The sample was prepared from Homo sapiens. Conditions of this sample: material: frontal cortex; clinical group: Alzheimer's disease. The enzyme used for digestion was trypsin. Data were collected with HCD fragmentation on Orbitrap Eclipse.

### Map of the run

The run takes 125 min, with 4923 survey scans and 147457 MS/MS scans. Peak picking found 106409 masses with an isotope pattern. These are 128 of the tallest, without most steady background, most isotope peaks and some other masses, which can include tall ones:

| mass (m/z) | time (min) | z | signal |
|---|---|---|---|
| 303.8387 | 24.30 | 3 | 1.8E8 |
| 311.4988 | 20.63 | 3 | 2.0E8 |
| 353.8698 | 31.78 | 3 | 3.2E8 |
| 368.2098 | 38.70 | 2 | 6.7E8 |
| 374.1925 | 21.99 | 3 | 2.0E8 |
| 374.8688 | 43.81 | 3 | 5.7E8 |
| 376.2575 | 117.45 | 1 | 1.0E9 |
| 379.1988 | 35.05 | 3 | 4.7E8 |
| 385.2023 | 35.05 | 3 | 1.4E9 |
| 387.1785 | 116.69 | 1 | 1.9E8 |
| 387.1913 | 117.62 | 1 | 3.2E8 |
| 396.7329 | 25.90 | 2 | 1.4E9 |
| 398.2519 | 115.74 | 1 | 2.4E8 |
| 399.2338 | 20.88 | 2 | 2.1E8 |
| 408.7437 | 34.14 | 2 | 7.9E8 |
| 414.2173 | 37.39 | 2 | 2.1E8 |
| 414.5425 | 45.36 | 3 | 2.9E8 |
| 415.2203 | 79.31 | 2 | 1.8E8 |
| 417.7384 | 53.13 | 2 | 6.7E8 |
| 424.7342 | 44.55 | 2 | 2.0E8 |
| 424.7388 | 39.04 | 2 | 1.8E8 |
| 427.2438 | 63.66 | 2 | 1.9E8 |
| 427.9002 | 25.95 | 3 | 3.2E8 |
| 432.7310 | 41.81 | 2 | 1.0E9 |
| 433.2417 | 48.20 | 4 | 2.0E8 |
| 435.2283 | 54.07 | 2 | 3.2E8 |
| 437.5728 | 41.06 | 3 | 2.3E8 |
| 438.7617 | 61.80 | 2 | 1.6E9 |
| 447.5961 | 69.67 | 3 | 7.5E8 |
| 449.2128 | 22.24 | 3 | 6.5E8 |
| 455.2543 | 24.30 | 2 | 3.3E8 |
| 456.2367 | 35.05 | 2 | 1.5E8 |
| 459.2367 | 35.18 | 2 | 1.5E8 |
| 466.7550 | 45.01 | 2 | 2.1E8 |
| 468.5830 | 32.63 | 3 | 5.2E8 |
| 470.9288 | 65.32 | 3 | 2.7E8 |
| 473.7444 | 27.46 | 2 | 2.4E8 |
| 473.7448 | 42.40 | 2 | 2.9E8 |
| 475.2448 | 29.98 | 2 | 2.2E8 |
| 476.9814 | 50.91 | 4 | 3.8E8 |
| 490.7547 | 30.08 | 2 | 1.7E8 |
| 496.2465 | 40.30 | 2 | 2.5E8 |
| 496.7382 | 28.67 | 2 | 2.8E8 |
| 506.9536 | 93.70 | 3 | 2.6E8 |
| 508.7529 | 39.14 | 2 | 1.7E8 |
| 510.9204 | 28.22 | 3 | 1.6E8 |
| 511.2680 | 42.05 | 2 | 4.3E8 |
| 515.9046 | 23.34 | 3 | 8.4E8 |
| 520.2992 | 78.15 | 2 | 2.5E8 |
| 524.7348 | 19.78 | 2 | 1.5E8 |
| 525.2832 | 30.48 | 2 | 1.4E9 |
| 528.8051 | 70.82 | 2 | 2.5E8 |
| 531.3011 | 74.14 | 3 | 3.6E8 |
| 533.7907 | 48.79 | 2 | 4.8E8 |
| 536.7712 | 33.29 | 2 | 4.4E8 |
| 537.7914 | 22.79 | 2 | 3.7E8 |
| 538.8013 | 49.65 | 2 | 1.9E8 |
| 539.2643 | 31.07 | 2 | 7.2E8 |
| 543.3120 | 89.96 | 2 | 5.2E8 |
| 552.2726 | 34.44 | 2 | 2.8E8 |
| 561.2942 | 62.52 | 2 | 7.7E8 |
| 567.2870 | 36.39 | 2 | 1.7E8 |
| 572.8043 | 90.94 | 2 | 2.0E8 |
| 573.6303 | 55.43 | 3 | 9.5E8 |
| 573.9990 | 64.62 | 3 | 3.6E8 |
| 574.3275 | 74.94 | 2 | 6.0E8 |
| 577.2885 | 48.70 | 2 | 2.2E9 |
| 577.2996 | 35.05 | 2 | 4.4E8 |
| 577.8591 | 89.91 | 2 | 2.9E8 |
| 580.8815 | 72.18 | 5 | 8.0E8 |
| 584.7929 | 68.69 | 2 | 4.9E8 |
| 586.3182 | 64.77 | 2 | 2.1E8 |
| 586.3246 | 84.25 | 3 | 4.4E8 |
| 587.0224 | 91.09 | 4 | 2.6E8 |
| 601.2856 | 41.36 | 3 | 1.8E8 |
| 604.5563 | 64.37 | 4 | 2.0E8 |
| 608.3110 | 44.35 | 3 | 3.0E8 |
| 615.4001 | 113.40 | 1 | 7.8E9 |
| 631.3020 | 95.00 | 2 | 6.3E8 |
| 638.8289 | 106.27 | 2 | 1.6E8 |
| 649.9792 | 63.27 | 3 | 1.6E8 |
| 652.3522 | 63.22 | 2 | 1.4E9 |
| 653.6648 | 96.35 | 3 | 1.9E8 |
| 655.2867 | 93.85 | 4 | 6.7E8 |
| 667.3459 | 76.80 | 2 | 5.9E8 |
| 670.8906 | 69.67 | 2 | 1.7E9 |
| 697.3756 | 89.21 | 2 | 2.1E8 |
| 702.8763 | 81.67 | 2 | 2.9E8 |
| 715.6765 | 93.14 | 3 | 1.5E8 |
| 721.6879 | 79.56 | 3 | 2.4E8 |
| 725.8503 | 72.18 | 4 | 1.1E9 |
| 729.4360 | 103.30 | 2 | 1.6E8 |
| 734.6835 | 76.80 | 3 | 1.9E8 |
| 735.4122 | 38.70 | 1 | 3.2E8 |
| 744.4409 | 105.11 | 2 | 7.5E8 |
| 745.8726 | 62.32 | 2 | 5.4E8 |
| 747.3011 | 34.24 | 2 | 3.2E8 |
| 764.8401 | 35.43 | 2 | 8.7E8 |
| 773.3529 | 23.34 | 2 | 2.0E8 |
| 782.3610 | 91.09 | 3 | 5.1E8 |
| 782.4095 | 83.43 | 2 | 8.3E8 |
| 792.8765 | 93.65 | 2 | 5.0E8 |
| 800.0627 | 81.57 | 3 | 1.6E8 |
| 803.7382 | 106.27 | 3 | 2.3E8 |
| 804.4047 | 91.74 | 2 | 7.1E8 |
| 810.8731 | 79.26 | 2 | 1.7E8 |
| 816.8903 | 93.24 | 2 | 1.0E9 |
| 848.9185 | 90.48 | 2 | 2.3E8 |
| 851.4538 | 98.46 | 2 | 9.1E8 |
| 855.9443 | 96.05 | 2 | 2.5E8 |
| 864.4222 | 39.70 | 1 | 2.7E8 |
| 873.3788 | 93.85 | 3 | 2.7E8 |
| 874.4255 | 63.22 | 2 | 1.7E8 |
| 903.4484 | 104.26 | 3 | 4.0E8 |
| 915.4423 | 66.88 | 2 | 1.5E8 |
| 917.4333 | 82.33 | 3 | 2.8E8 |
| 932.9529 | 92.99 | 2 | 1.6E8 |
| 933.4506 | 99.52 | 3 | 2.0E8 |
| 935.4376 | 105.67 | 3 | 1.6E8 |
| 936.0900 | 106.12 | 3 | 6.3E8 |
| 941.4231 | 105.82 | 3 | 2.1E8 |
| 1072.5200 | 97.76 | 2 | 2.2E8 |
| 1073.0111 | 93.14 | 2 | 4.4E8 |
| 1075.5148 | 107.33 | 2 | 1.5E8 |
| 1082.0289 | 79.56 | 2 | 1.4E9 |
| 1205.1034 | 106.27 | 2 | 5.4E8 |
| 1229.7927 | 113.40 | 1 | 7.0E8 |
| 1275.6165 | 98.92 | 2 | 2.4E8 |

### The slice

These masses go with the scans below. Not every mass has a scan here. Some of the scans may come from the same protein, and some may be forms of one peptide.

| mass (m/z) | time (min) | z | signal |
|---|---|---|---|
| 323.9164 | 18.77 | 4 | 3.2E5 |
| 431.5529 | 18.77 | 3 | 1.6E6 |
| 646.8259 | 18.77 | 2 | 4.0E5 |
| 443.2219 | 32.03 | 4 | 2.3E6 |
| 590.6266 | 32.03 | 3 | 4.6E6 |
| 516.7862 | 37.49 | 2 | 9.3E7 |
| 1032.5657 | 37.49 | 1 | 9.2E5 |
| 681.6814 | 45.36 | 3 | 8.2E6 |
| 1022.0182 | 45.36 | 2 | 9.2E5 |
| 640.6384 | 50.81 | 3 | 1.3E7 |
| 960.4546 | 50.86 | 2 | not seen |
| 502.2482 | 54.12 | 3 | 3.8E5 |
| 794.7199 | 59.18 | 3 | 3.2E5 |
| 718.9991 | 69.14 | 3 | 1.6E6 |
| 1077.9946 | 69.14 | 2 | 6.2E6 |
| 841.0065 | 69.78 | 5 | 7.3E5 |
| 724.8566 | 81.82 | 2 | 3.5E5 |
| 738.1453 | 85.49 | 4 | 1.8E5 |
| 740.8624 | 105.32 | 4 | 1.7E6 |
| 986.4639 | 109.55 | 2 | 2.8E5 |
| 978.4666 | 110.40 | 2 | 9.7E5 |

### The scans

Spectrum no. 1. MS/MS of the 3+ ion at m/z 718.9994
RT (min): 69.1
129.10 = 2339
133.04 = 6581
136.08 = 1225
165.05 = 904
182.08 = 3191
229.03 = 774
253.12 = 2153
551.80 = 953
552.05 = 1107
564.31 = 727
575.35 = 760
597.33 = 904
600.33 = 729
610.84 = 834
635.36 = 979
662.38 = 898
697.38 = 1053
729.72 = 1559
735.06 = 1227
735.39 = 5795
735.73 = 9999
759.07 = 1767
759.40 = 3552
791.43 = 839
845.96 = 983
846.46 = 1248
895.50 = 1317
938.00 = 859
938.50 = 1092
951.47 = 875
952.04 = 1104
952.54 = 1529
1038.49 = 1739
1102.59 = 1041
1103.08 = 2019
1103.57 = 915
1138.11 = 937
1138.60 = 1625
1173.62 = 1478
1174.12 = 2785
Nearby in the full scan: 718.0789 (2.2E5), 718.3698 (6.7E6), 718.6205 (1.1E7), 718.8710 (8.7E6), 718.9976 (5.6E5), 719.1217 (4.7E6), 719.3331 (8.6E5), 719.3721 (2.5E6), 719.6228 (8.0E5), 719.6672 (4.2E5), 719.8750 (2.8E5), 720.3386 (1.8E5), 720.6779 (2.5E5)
Peak annotations: y5 = 575.35 | y6 +S = 662.38 | y7 +E = 791.43 | y9 +SC(+57.02) = 1038.49 | y1-H2O = 129.10 | immonium C(cam) = 133.04
Peptide: ATGEESTQAEISC(+57.02)ESPFLAK 0.90

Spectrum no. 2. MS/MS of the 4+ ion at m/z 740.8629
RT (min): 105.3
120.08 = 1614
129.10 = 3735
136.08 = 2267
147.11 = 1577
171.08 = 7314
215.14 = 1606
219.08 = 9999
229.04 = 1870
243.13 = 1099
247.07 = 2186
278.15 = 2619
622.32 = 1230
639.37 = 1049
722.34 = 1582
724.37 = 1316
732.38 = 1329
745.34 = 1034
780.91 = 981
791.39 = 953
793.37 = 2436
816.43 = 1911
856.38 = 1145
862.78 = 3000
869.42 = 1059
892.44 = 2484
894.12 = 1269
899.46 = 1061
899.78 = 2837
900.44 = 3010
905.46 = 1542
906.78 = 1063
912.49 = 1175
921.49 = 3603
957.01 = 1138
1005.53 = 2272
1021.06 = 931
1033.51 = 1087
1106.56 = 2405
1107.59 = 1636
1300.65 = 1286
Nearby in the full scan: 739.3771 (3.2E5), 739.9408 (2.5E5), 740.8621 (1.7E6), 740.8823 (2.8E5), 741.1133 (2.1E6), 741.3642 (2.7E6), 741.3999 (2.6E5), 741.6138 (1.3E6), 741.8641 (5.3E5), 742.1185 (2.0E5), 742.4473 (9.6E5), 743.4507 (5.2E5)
Peak annotations: y1 +K = 147.11 | y2 +M = 278.15 | y6 = 722.34 | y7 +A = 793.37 | y8 +V = 892.44 | y9 +L = 1005.53 | y10 +T = 1106.56 | y11++ +H = 622.32 | y12 +G = 1300.65 | y13++ +F = 724.37 | y14++ +L = 780.91 | y15++ +A = 816.43 | y17++ +PL = 921.49 | y18++ +A = 957.01 | y19++ +K = 1021.06 | y24+++ = 862.78 | y25+++ +Q = 905.46 | b2 +DM = 247.07 | y1-H2O = 129.10 | y17-H2O++ = 912.49 | a2 = 219.08 | internal TL = 215.14 | internal LE = 243.13 | immonium F = 120.08
Peptide: DMQGTEEEKAPLALFGHTLVASLEDMK 0.99

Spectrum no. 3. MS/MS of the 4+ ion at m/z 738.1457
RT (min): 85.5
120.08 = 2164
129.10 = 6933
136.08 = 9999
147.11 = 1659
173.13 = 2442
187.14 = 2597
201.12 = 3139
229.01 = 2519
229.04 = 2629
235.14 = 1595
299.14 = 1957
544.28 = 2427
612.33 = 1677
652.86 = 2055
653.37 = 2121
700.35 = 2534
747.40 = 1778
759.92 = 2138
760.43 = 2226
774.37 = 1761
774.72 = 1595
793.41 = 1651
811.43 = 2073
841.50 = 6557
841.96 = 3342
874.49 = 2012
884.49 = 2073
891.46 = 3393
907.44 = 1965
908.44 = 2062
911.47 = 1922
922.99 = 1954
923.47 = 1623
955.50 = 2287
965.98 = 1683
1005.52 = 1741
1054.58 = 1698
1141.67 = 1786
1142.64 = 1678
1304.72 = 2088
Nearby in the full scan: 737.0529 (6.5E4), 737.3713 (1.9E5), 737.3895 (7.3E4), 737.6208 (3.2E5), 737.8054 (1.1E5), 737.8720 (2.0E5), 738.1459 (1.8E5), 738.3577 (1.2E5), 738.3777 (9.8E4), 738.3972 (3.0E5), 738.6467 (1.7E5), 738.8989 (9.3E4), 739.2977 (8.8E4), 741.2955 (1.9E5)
Peak annotations: y1 +K = 147.11 | y9 = 841.50 | y12 +N(+0.98)GK = 1141.67 | y13 +Y = 1304.72 | y13++ = 652.86 | y15++ +TL = 759.92 | y17++ +YY = 922.99 | b9 = 891.46 | b22+++ = 811.43 | b26+++ = 911.47 | y1-H2O = 129.10 | y2-NH3 = 201.12 | b11-H2O++ = 544.28 | immonium Y = 136.08 | y13++ isotope = 653.37
Peptide: VPGPKDPAELTYYTLYN(+0.98)GKPLLGTAAAK 0.90

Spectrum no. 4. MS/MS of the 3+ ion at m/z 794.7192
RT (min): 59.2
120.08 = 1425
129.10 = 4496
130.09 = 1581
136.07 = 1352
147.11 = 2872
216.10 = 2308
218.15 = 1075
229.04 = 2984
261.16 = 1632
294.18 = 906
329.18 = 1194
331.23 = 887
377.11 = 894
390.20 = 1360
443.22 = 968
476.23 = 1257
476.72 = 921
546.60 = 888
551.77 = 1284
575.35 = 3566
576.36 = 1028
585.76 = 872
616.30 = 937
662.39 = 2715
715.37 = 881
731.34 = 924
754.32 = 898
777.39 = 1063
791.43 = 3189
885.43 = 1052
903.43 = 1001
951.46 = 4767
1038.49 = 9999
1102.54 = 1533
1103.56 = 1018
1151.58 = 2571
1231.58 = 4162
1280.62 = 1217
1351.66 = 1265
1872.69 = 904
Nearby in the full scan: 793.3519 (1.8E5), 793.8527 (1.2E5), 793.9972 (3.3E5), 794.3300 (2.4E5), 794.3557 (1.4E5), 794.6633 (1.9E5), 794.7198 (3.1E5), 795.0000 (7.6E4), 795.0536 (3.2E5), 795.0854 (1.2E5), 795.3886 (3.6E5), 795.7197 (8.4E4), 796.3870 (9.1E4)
Compared with scan 1, this peptide measures about 227.16 Da heavier. Shared peaks include scan 1's y5, y6, y7 and y9.
Peak annotations: y1 +K = 147.11 | y2 +A = 218.15 | y3 +L = 331.23 | y5 +PF = 575.35 | y6 +S = 662.39 | y7 +E = 791.43 | y8 +C(+57.02) = 951.46 | y8++ = 476.23 | y9 +S = 1038.49 | y10 +I = 1151.58 | y11 +E = 1280.62 | y12 +A = 1351.66 | b7 = 715.37 | b9 +ST = 903.43 | b11 +QA = 1102.54 | b11++ = 551.77 | b12 +E = 1231.58 | b12++ = 616.30 | y1-H2O = 129.10 | y1-NH3 = 130.09 | b9-H2O = 885.43 | b9-H2O++ = 443.22 | internal SC(+57.02)E = 377.11 | immonium F = 120.08
Peptide: VKATGEESTQAEISC(+57.02)ESPFLAK 0.99

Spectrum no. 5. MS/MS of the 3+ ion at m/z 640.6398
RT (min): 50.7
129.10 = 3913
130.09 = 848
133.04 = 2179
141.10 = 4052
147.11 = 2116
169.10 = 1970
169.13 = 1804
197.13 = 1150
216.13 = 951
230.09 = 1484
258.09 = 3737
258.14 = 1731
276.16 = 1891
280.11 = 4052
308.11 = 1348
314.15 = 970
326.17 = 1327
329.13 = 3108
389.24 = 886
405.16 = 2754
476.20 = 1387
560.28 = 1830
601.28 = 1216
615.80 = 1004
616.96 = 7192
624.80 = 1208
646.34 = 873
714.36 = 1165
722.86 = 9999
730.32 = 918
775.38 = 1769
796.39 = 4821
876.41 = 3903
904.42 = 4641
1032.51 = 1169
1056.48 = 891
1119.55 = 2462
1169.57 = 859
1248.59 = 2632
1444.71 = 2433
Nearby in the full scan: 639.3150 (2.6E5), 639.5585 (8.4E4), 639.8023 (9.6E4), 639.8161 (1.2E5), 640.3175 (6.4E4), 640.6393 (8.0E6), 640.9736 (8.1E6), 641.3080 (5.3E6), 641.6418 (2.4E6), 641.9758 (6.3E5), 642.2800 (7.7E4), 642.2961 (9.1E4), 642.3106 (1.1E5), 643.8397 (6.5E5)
Peak annotations: y1 +K = 147.11 | y2 +E = 276.16 | y3 +I = 389.24 | y5 +EQ = 646.34 | y6 +E = 775.38 | y7 +E = 904.42 | y8 +K = 1032.51 | y9 +S = 1119.55 | y9++ = 560.28 | y10 +E = 1248.59 | y10++ = 624.80 | y12 +PV = 1444.71 | y12++ = 722.86 | y13++ +F = 796.39 | y14++ +C(+57.02) = 876.41 | y15+++ +P = 616.96 | b2 +AP = 169.10 | b3 +C(+57.02) = 329.13 | b4 +F = 476.20 | y1-H2O = 129.10 | y1-NH3 = 130.09 | y2-H2O = 258.14 | y10-H2O++ = 615.80 | a2 = 141.10 | internal PV-CO = 169.13 | internal PV = 197.13 | internal SK = 216.13 | internal PC(+57.02)-CO = 230.09 | internal PC(+57.02) = 258.09 | internal C(+57.02)F-CO = 280.11 | internal C(+57.02)F = 308.11 | internal PVE = 326.17 | internal PC(+57.02)F = 405.16 | internal PC(+57.02)FPV = 601.28 | internal PC(+57.02)FPVE = 730.32 | immonium C(cam) = 133.04
Peptide: APC(+57.02)FPVESKEEEQIEK 0.99

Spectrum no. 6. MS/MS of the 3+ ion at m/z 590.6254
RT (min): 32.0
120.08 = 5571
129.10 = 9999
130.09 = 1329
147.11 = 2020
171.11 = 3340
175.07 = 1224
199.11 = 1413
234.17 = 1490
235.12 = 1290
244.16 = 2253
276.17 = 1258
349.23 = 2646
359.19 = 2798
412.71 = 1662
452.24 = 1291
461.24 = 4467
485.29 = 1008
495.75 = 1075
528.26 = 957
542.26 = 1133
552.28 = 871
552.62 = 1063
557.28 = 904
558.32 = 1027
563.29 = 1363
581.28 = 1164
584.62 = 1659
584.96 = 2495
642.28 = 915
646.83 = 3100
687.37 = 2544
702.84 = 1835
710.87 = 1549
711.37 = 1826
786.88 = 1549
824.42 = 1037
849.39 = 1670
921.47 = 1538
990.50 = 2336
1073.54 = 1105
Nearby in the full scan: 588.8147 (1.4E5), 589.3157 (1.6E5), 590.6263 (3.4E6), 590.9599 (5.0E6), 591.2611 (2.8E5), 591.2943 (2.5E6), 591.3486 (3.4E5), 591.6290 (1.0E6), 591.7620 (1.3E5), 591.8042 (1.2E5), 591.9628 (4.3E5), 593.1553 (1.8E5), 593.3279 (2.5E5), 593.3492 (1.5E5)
Peak annotations: y1 +K = 147.11 | y3 +PD = 359.19 | y5 +AK = 558.32 | y6 +E = 687.37 | y7 +H = 824.42 | y7++ = 412.71 | y8 +P = 921.47 | y8++ = 461.24 | y11++ +IEE = 646.83 | y12++ +K = 710.87 | y14+++ +SF = 552.28 | b7 = 849.39 | b9++ +PH = 542.26 | y1-H2O = 129.10 | y1-NH3 = 130.09 | y8-H2O++ = 452.24 | y10-H2O++ = 581.28 | a2 = 175.07 | parent-H2O+++ = 584.62 | parent-NH3+++ = 584.96 | internal PH = 235.12 | internal FK = 276.17 | internal PHEAK = 563.29 | immonium F = 120.08 | y14+++ isotope = 552.62 | y12++ isotope = 711.37
Peptide: DSFKIEEPHEAKPDK 0.99

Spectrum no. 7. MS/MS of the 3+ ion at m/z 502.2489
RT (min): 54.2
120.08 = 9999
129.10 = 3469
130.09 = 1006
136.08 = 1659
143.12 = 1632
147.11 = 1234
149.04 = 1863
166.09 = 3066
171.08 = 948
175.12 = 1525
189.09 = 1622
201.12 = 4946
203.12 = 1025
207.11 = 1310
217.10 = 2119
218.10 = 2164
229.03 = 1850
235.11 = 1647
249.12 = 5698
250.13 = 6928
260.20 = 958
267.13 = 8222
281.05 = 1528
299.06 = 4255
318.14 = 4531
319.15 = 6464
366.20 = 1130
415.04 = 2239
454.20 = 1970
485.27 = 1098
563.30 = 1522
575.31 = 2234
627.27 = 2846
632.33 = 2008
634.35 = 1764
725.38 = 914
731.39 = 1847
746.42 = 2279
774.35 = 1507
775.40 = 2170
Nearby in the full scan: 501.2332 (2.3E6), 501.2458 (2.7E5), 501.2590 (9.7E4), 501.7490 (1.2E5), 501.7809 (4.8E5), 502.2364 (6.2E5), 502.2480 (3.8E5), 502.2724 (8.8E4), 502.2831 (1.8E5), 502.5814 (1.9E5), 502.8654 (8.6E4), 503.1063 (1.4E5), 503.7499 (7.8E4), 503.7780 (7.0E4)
Peak annotations: y1 +K = 147.11 | y5 = 563.30 | y6 +A = 634.35 | y7 +P = 731.39 | y7++ = 366.20 | b5 = 627.27 | b6 +F = 774.35 | y1-H2O = 129.10 | y1-NH3 = 130.09 | immonium F = 120.08 | immonium Y = 136.08
Peptide: KGYYDFPAVETSK 0.90

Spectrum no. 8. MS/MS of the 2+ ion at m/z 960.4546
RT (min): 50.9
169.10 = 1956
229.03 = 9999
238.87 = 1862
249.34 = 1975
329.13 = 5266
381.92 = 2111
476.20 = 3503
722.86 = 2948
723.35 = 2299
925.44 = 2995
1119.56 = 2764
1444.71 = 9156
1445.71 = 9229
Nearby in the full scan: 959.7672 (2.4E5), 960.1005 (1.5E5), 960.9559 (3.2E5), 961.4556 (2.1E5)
Same neutral mass as scan 5, at another charge and at about the same time. The peaks in common include that scan's b2, b3, b4, y9, y12 and y12++.
Peak annotations: y9 = 1119.56 | y12 +PVE = 1444.71 | y12++ = 722.86 | b2 +AP = 169.10 | b3 +C(+57.02) = 329.13 | b4 +F = 476.20 | y12 isotope = 1445.71
Peptide: APC(+57.02)FPVESKEEEQIEK 0.90

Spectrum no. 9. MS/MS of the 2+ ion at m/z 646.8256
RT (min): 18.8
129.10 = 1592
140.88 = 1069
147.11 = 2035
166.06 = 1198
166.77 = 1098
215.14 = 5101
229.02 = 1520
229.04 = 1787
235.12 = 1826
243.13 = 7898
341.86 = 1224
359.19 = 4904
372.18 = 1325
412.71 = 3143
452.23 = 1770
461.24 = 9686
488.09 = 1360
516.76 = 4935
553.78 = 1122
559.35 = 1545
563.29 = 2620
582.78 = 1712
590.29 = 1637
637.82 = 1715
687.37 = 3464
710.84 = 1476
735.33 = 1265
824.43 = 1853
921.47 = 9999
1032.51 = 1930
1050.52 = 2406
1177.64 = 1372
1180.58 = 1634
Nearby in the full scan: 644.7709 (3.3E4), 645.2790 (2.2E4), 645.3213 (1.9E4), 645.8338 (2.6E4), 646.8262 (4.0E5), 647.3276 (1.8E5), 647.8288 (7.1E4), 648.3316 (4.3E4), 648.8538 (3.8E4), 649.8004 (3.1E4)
Against scan 6, the neutral mass is about 477.22 Da lighter. Recurring here: that scan's y1, y3, y6, y7, y7++, y8 and y8++. Shifted by that mass: scan 6's b7 to 372.18 (b3 here).
Peak annotations: y1 +K = 147.11 | y3 +PD = 359.19 | y6 +EAK = 687.37 | y7 +H = 824.43 | y7++ = 412.71 | y8 +P = 921.47 | y8++ = 461.24 | y9 +E = 1050.52 | y10++ +E = 590.29 | b2 +IE = 243.13 | b3 +E = 372.18 | b6 +PHE = 735.33 | y1-H2O = 129.10 | y8-H2O++ = 452.23 | y9-H2O = 1032.51 | y9-H2O++ = 516.76 | a2 = 215.14 | parent-H2O++ = 637.82 | internal PH = 235.12 | internal PHEAK = 563.29
Peptide: IEEPHEAKPDK 0.99

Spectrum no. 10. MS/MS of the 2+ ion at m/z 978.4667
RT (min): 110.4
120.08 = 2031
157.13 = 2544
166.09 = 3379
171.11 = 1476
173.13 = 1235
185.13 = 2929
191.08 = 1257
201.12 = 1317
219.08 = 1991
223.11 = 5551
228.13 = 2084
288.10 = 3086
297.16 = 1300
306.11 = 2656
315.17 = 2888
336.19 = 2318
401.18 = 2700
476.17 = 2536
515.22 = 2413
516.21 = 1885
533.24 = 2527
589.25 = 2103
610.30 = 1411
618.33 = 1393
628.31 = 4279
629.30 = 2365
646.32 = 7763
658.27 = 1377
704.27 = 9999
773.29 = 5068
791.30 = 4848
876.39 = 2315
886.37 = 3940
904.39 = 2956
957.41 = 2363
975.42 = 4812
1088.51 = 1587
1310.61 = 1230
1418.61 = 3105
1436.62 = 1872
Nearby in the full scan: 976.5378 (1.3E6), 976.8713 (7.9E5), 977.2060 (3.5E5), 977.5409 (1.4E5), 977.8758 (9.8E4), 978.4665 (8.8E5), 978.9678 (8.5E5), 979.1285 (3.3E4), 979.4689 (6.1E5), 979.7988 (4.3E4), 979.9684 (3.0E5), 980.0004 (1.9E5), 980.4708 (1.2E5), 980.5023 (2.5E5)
Peak annotations: y1 +F = 166.09 | y2 +G = 223.11 | y3 +L = 336.19 | y12 = 1310.61 | b2 +SM = 219.08 | b3 +S = 306.11 | b5 +IN = 533.24 | b6 +L = 646.32 | b13 = 1436.62 | b3-H2O = 288.10 | b4-H2O = 401.18 | b5-H2O = 515.22 | b5-NH3 = 516.21 | b6-H2O = 628.31 | b6-NH3 = 629.30 | b13-H2O = 1418.61 | a2 = 191.08 | a6 = 618.33 | internal IA-CO = 157.13 | internal LG = 171.11 | internal SI-CO = 173.13 | internal IA = 185.13 | internal SI = 201.12 | internal IN = 228.13 | internal SIN-H2O = 297.16 | internal SIN = 315.17 | internal PMSC(+57.02)L = 589.25 | internal PMSC(+57.02)LD = 704.27 | immonium F = 120.08
Peptide: SMSINLPMSC(+57.02)LDSIALGF 0.90

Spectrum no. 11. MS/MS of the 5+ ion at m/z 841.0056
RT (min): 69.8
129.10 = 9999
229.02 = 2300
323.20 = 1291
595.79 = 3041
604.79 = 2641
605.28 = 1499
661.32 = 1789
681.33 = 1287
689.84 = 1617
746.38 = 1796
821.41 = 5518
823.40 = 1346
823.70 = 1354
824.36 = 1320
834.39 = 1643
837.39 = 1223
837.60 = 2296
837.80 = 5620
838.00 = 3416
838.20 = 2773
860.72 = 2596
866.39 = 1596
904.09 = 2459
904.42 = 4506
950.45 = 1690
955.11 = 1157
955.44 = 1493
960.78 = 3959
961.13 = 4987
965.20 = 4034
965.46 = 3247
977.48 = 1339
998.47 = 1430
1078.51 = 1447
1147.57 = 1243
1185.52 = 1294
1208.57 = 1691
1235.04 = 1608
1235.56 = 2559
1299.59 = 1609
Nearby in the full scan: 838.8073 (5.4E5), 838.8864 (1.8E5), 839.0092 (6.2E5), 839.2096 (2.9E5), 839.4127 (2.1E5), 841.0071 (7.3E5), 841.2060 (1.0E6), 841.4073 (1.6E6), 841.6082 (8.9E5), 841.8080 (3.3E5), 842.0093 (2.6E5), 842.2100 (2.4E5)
Peak annotations: y7 = 821.41 | y8 +E = 950.45 | y9 +Q = 1078.51 | y11++ +KD = 661.32 | y21++ = 1235.04 | y21+++ = 823.70 | y22+++ +Q = 866.39 | y23+++ +I = 904.09 | y25+++ +GI = 960.78 | y26+++ +I = 998.47 | b11 = 1208.57 | b11++ = 604.79 | b13++ +IG = 689.84 | b14++ +I = 746.38 | y1-H2O = 129.10 | y5-H2O = 605.28 | y14-H2O++ = 824.36 | b11-H2O++ = 595.79 | b13-NH3++ = 681.33 | parent-H2O^5 = 837.39 | parent-NH3^5 = 837.60 | internal KPP = 323.20 | parent-NH3^5 isotope = 837.80 | parent-NH3^5 2nd isotope = 838.00 | parent-NH3^5 3rd isotope = 838.20 | y23+++ isotope = 904.42
Peptide: ESKPPKPADEEIGIIQTSTEHTFSEQKDQEPTTDM(+15.99)LK 0.90

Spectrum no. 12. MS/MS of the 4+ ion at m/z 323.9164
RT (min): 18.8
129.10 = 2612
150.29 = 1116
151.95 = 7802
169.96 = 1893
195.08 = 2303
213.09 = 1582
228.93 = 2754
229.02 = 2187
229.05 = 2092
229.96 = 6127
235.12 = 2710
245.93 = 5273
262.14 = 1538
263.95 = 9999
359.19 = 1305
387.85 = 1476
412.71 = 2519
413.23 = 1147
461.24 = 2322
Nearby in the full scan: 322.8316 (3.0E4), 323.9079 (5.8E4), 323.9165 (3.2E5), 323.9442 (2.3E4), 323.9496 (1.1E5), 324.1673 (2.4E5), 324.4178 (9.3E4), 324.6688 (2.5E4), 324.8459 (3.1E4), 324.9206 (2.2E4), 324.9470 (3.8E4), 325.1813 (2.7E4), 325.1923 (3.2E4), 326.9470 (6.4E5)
The same neutral mass as scan 9, at another charge and at about the same time. Shared peaks include scan 9's y3, y7++ and y8++.
Peak annotations: y2 +DK = 262.14 | y3 +P = 359.19 | y7++ = 412.71 | y8++ +P = 461.24 | y1-H2O = 129.10
Peptide: IEEPHEAKPDK 0.90

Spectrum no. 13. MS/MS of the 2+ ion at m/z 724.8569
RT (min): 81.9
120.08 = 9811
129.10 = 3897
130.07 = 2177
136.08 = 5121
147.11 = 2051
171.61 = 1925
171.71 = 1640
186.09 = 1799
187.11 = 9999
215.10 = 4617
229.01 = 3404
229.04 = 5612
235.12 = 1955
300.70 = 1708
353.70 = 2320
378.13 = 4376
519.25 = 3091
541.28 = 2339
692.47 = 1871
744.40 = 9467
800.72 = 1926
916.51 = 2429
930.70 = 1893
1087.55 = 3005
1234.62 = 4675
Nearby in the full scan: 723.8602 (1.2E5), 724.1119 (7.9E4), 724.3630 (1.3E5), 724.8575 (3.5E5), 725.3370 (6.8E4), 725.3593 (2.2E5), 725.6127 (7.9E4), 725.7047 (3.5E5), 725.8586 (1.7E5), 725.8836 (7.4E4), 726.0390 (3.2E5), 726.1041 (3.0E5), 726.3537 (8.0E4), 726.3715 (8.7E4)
Peak annotations: y1 +K = 147.11 | y4 +WEG = 519.25 | y6 +PK = 744.40 | y9 +DDI = 1087.55 | y10 +F = 1234.62 | b2 +DV = 215.10 | y1-H2O = 129.10 | a2 = 187.11 | internal FDD = 378.13 | internal PKWE = 541.28 | immonium F = 120.08
Peptide: DVFDDIPKWEGK 0.90

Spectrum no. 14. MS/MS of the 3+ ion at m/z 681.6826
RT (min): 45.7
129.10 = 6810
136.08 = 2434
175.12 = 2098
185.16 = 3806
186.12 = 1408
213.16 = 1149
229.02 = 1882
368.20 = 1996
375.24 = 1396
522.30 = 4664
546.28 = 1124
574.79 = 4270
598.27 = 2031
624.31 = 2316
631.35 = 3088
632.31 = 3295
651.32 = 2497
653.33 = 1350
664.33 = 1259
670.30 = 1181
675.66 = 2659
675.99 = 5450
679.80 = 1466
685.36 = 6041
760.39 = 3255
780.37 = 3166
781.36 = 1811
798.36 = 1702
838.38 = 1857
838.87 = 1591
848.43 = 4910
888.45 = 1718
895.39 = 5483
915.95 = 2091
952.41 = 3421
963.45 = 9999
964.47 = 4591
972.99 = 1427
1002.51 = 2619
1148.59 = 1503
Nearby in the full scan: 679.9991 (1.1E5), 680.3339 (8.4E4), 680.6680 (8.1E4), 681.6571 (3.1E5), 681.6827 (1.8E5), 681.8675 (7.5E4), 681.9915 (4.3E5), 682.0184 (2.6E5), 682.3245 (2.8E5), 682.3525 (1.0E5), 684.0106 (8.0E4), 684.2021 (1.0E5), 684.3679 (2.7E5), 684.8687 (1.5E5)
Peak annotations: y1 +R = 175.12 | y5 = 631.35 | y6 +E = 760.39 | y7 +Q = 888.45 | y8 +N = 1002.51 | y15++ = 915.95 | b2 +VL = 213.16 | a2 = 185.16
Peptide: VLEEEKEAINQETVQQR 0.90

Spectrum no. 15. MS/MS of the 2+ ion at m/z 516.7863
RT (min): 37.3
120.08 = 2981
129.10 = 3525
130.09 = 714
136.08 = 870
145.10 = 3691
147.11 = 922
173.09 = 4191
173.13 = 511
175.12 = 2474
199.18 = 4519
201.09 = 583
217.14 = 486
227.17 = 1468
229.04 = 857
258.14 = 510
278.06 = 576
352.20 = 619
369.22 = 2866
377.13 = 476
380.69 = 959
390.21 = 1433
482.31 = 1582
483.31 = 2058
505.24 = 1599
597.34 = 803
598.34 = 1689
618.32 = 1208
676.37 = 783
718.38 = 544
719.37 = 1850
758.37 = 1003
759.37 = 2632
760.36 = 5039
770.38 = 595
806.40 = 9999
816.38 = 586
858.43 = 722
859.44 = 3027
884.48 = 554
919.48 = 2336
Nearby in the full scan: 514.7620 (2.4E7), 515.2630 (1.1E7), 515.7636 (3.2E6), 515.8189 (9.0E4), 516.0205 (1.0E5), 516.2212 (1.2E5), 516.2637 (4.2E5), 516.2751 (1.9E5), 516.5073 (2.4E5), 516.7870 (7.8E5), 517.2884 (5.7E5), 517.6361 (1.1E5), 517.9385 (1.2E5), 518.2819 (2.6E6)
Peak annotations: y1 +R = 175.12 | y3 +SQ = 390.21 | y4 +D = 505.24 | y5 +I = 618.32 | y6 +T = 719.37 | y7 +S = 806.40 | y8 +L = 919.48 | b2 +IL = 227.17 | a2 = 199.18
Peptide: ILSTIDSQR 0.99

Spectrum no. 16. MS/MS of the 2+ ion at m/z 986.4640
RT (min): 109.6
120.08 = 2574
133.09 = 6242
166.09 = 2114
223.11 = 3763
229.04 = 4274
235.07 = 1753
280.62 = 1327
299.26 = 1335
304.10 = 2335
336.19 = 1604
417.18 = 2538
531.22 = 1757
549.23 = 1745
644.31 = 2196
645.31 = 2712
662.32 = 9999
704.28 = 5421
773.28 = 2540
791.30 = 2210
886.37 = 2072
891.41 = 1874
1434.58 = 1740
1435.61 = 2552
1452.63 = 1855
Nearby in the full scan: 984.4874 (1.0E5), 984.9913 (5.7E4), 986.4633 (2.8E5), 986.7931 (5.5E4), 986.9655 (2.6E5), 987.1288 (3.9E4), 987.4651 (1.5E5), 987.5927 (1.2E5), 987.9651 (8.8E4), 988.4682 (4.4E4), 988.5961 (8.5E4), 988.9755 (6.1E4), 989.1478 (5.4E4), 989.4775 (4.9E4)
Against scan 10, this peptide measures about 15.99 Da heavier. The peaks in common include scan 10's y1, y2 and y3. Moved by the same mass: that scan's b2 to 235.07, b5 to 549.23, b6 to 662.32, b13 to 1452.63.
Peak annotations: y1 +F = 166.09 | y2 +G = 223.11 | y3 +L = 336.19 | b2 +SM(+15.99) = 235.07 | b5 +SIN = 549.23 | b6 +L = 662.32 | b13 = 1452.63 | b3-H2O = 304.10 | b4-H2O = 417.18 | b5-H2O = 531.22 | b6-H2O = 644.31 | b13-H2O = 1434.58 | b13-NH3 = 1435.61 | immonium F = 120.08
Peptide: SM(+15.99)SINLPMSC(+57.02)LDSIALGF 0.90

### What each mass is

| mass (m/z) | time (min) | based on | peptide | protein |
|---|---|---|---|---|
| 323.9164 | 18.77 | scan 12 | IEEPHEAKPDK | MAP2 |
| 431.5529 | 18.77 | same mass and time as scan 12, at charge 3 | IEEPHEAKPDK | MAP2 |
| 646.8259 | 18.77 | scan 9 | IEEPHEAKPDK | MAP2 |
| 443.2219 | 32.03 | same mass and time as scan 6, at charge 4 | DSFKIEEPHEAKPDK | MAP2 |
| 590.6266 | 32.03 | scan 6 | DSFKIEEPHEAKPDK | MAP2 |
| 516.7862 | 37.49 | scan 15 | ILSTIDSQR | KIAA1549L |
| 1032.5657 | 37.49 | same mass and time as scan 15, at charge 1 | ILSTIDSQR | KIAA1549L |
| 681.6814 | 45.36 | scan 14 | VLEEEKEAINQETVQQR | MAP2 |
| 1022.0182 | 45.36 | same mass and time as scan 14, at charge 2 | VLEEEKEAINQETVQQR | MAP2 |
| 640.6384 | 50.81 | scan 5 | APC(+57.02)FPVESKEEEQIEK | MAP2 |
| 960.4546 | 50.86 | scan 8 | APC(+57.02)FPVESKEEEQIEK | MAP2 |
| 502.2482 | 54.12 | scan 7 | KGYYDFPAVETSK | KIAA1549L |
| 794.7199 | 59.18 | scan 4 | VKATGEESTQAEISC(+57.02)ESPFLAK | MAP2 |
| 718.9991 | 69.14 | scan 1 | ATGEESTQAEISC(+57.02)ESPFLAK | MAP2 |
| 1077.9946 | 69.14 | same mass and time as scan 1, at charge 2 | ATGEESTQAEISC(+57.02)ESPFLAK | MAP2 |
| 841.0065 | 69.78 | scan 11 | ESKPPKPADEEIGIIQTSTEHTFSEQKDQEPTTDM(+15.99)LK | MAP2 |
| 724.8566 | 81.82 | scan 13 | DVFDDIPKWEGK | MAP2 |
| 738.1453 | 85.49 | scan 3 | VPGPKDPAELTYYTLYN(+0.98)GKPLLGTAAAK | KIAA1549L |
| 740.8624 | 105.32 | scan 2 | DMQGTEEEKAPLALFGHTLVASLEDMK | MAP2 |
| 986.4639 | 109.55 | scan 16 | SM(+15.99)SINLPMSC(+57.02)LDSIALGF | MAP2 |
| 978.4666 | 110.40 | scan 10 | SMSINLPMSC(+57.02)LDSIALGF | MAP2 |

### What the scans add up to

- Scans 1, 2, 4, 5, 6, 8, 9, 10, 11, 12, 13, 14 and 16: 10 peptides of Microtubule-associated protein 2 (MAP2, P11137). These scans cover residues 212-238, 296-307, 364-378, 407-423, 459-495, 699-716 and 756-793 of its 1827 residues.
- Scans 3, 7 and 15: 3 peptides of UPF0606 protein KIAA1549L (KIAA1549L, Q6ZVL6). These scans cover residues 1120-1156 and 1415-1427 of its 1849 residues.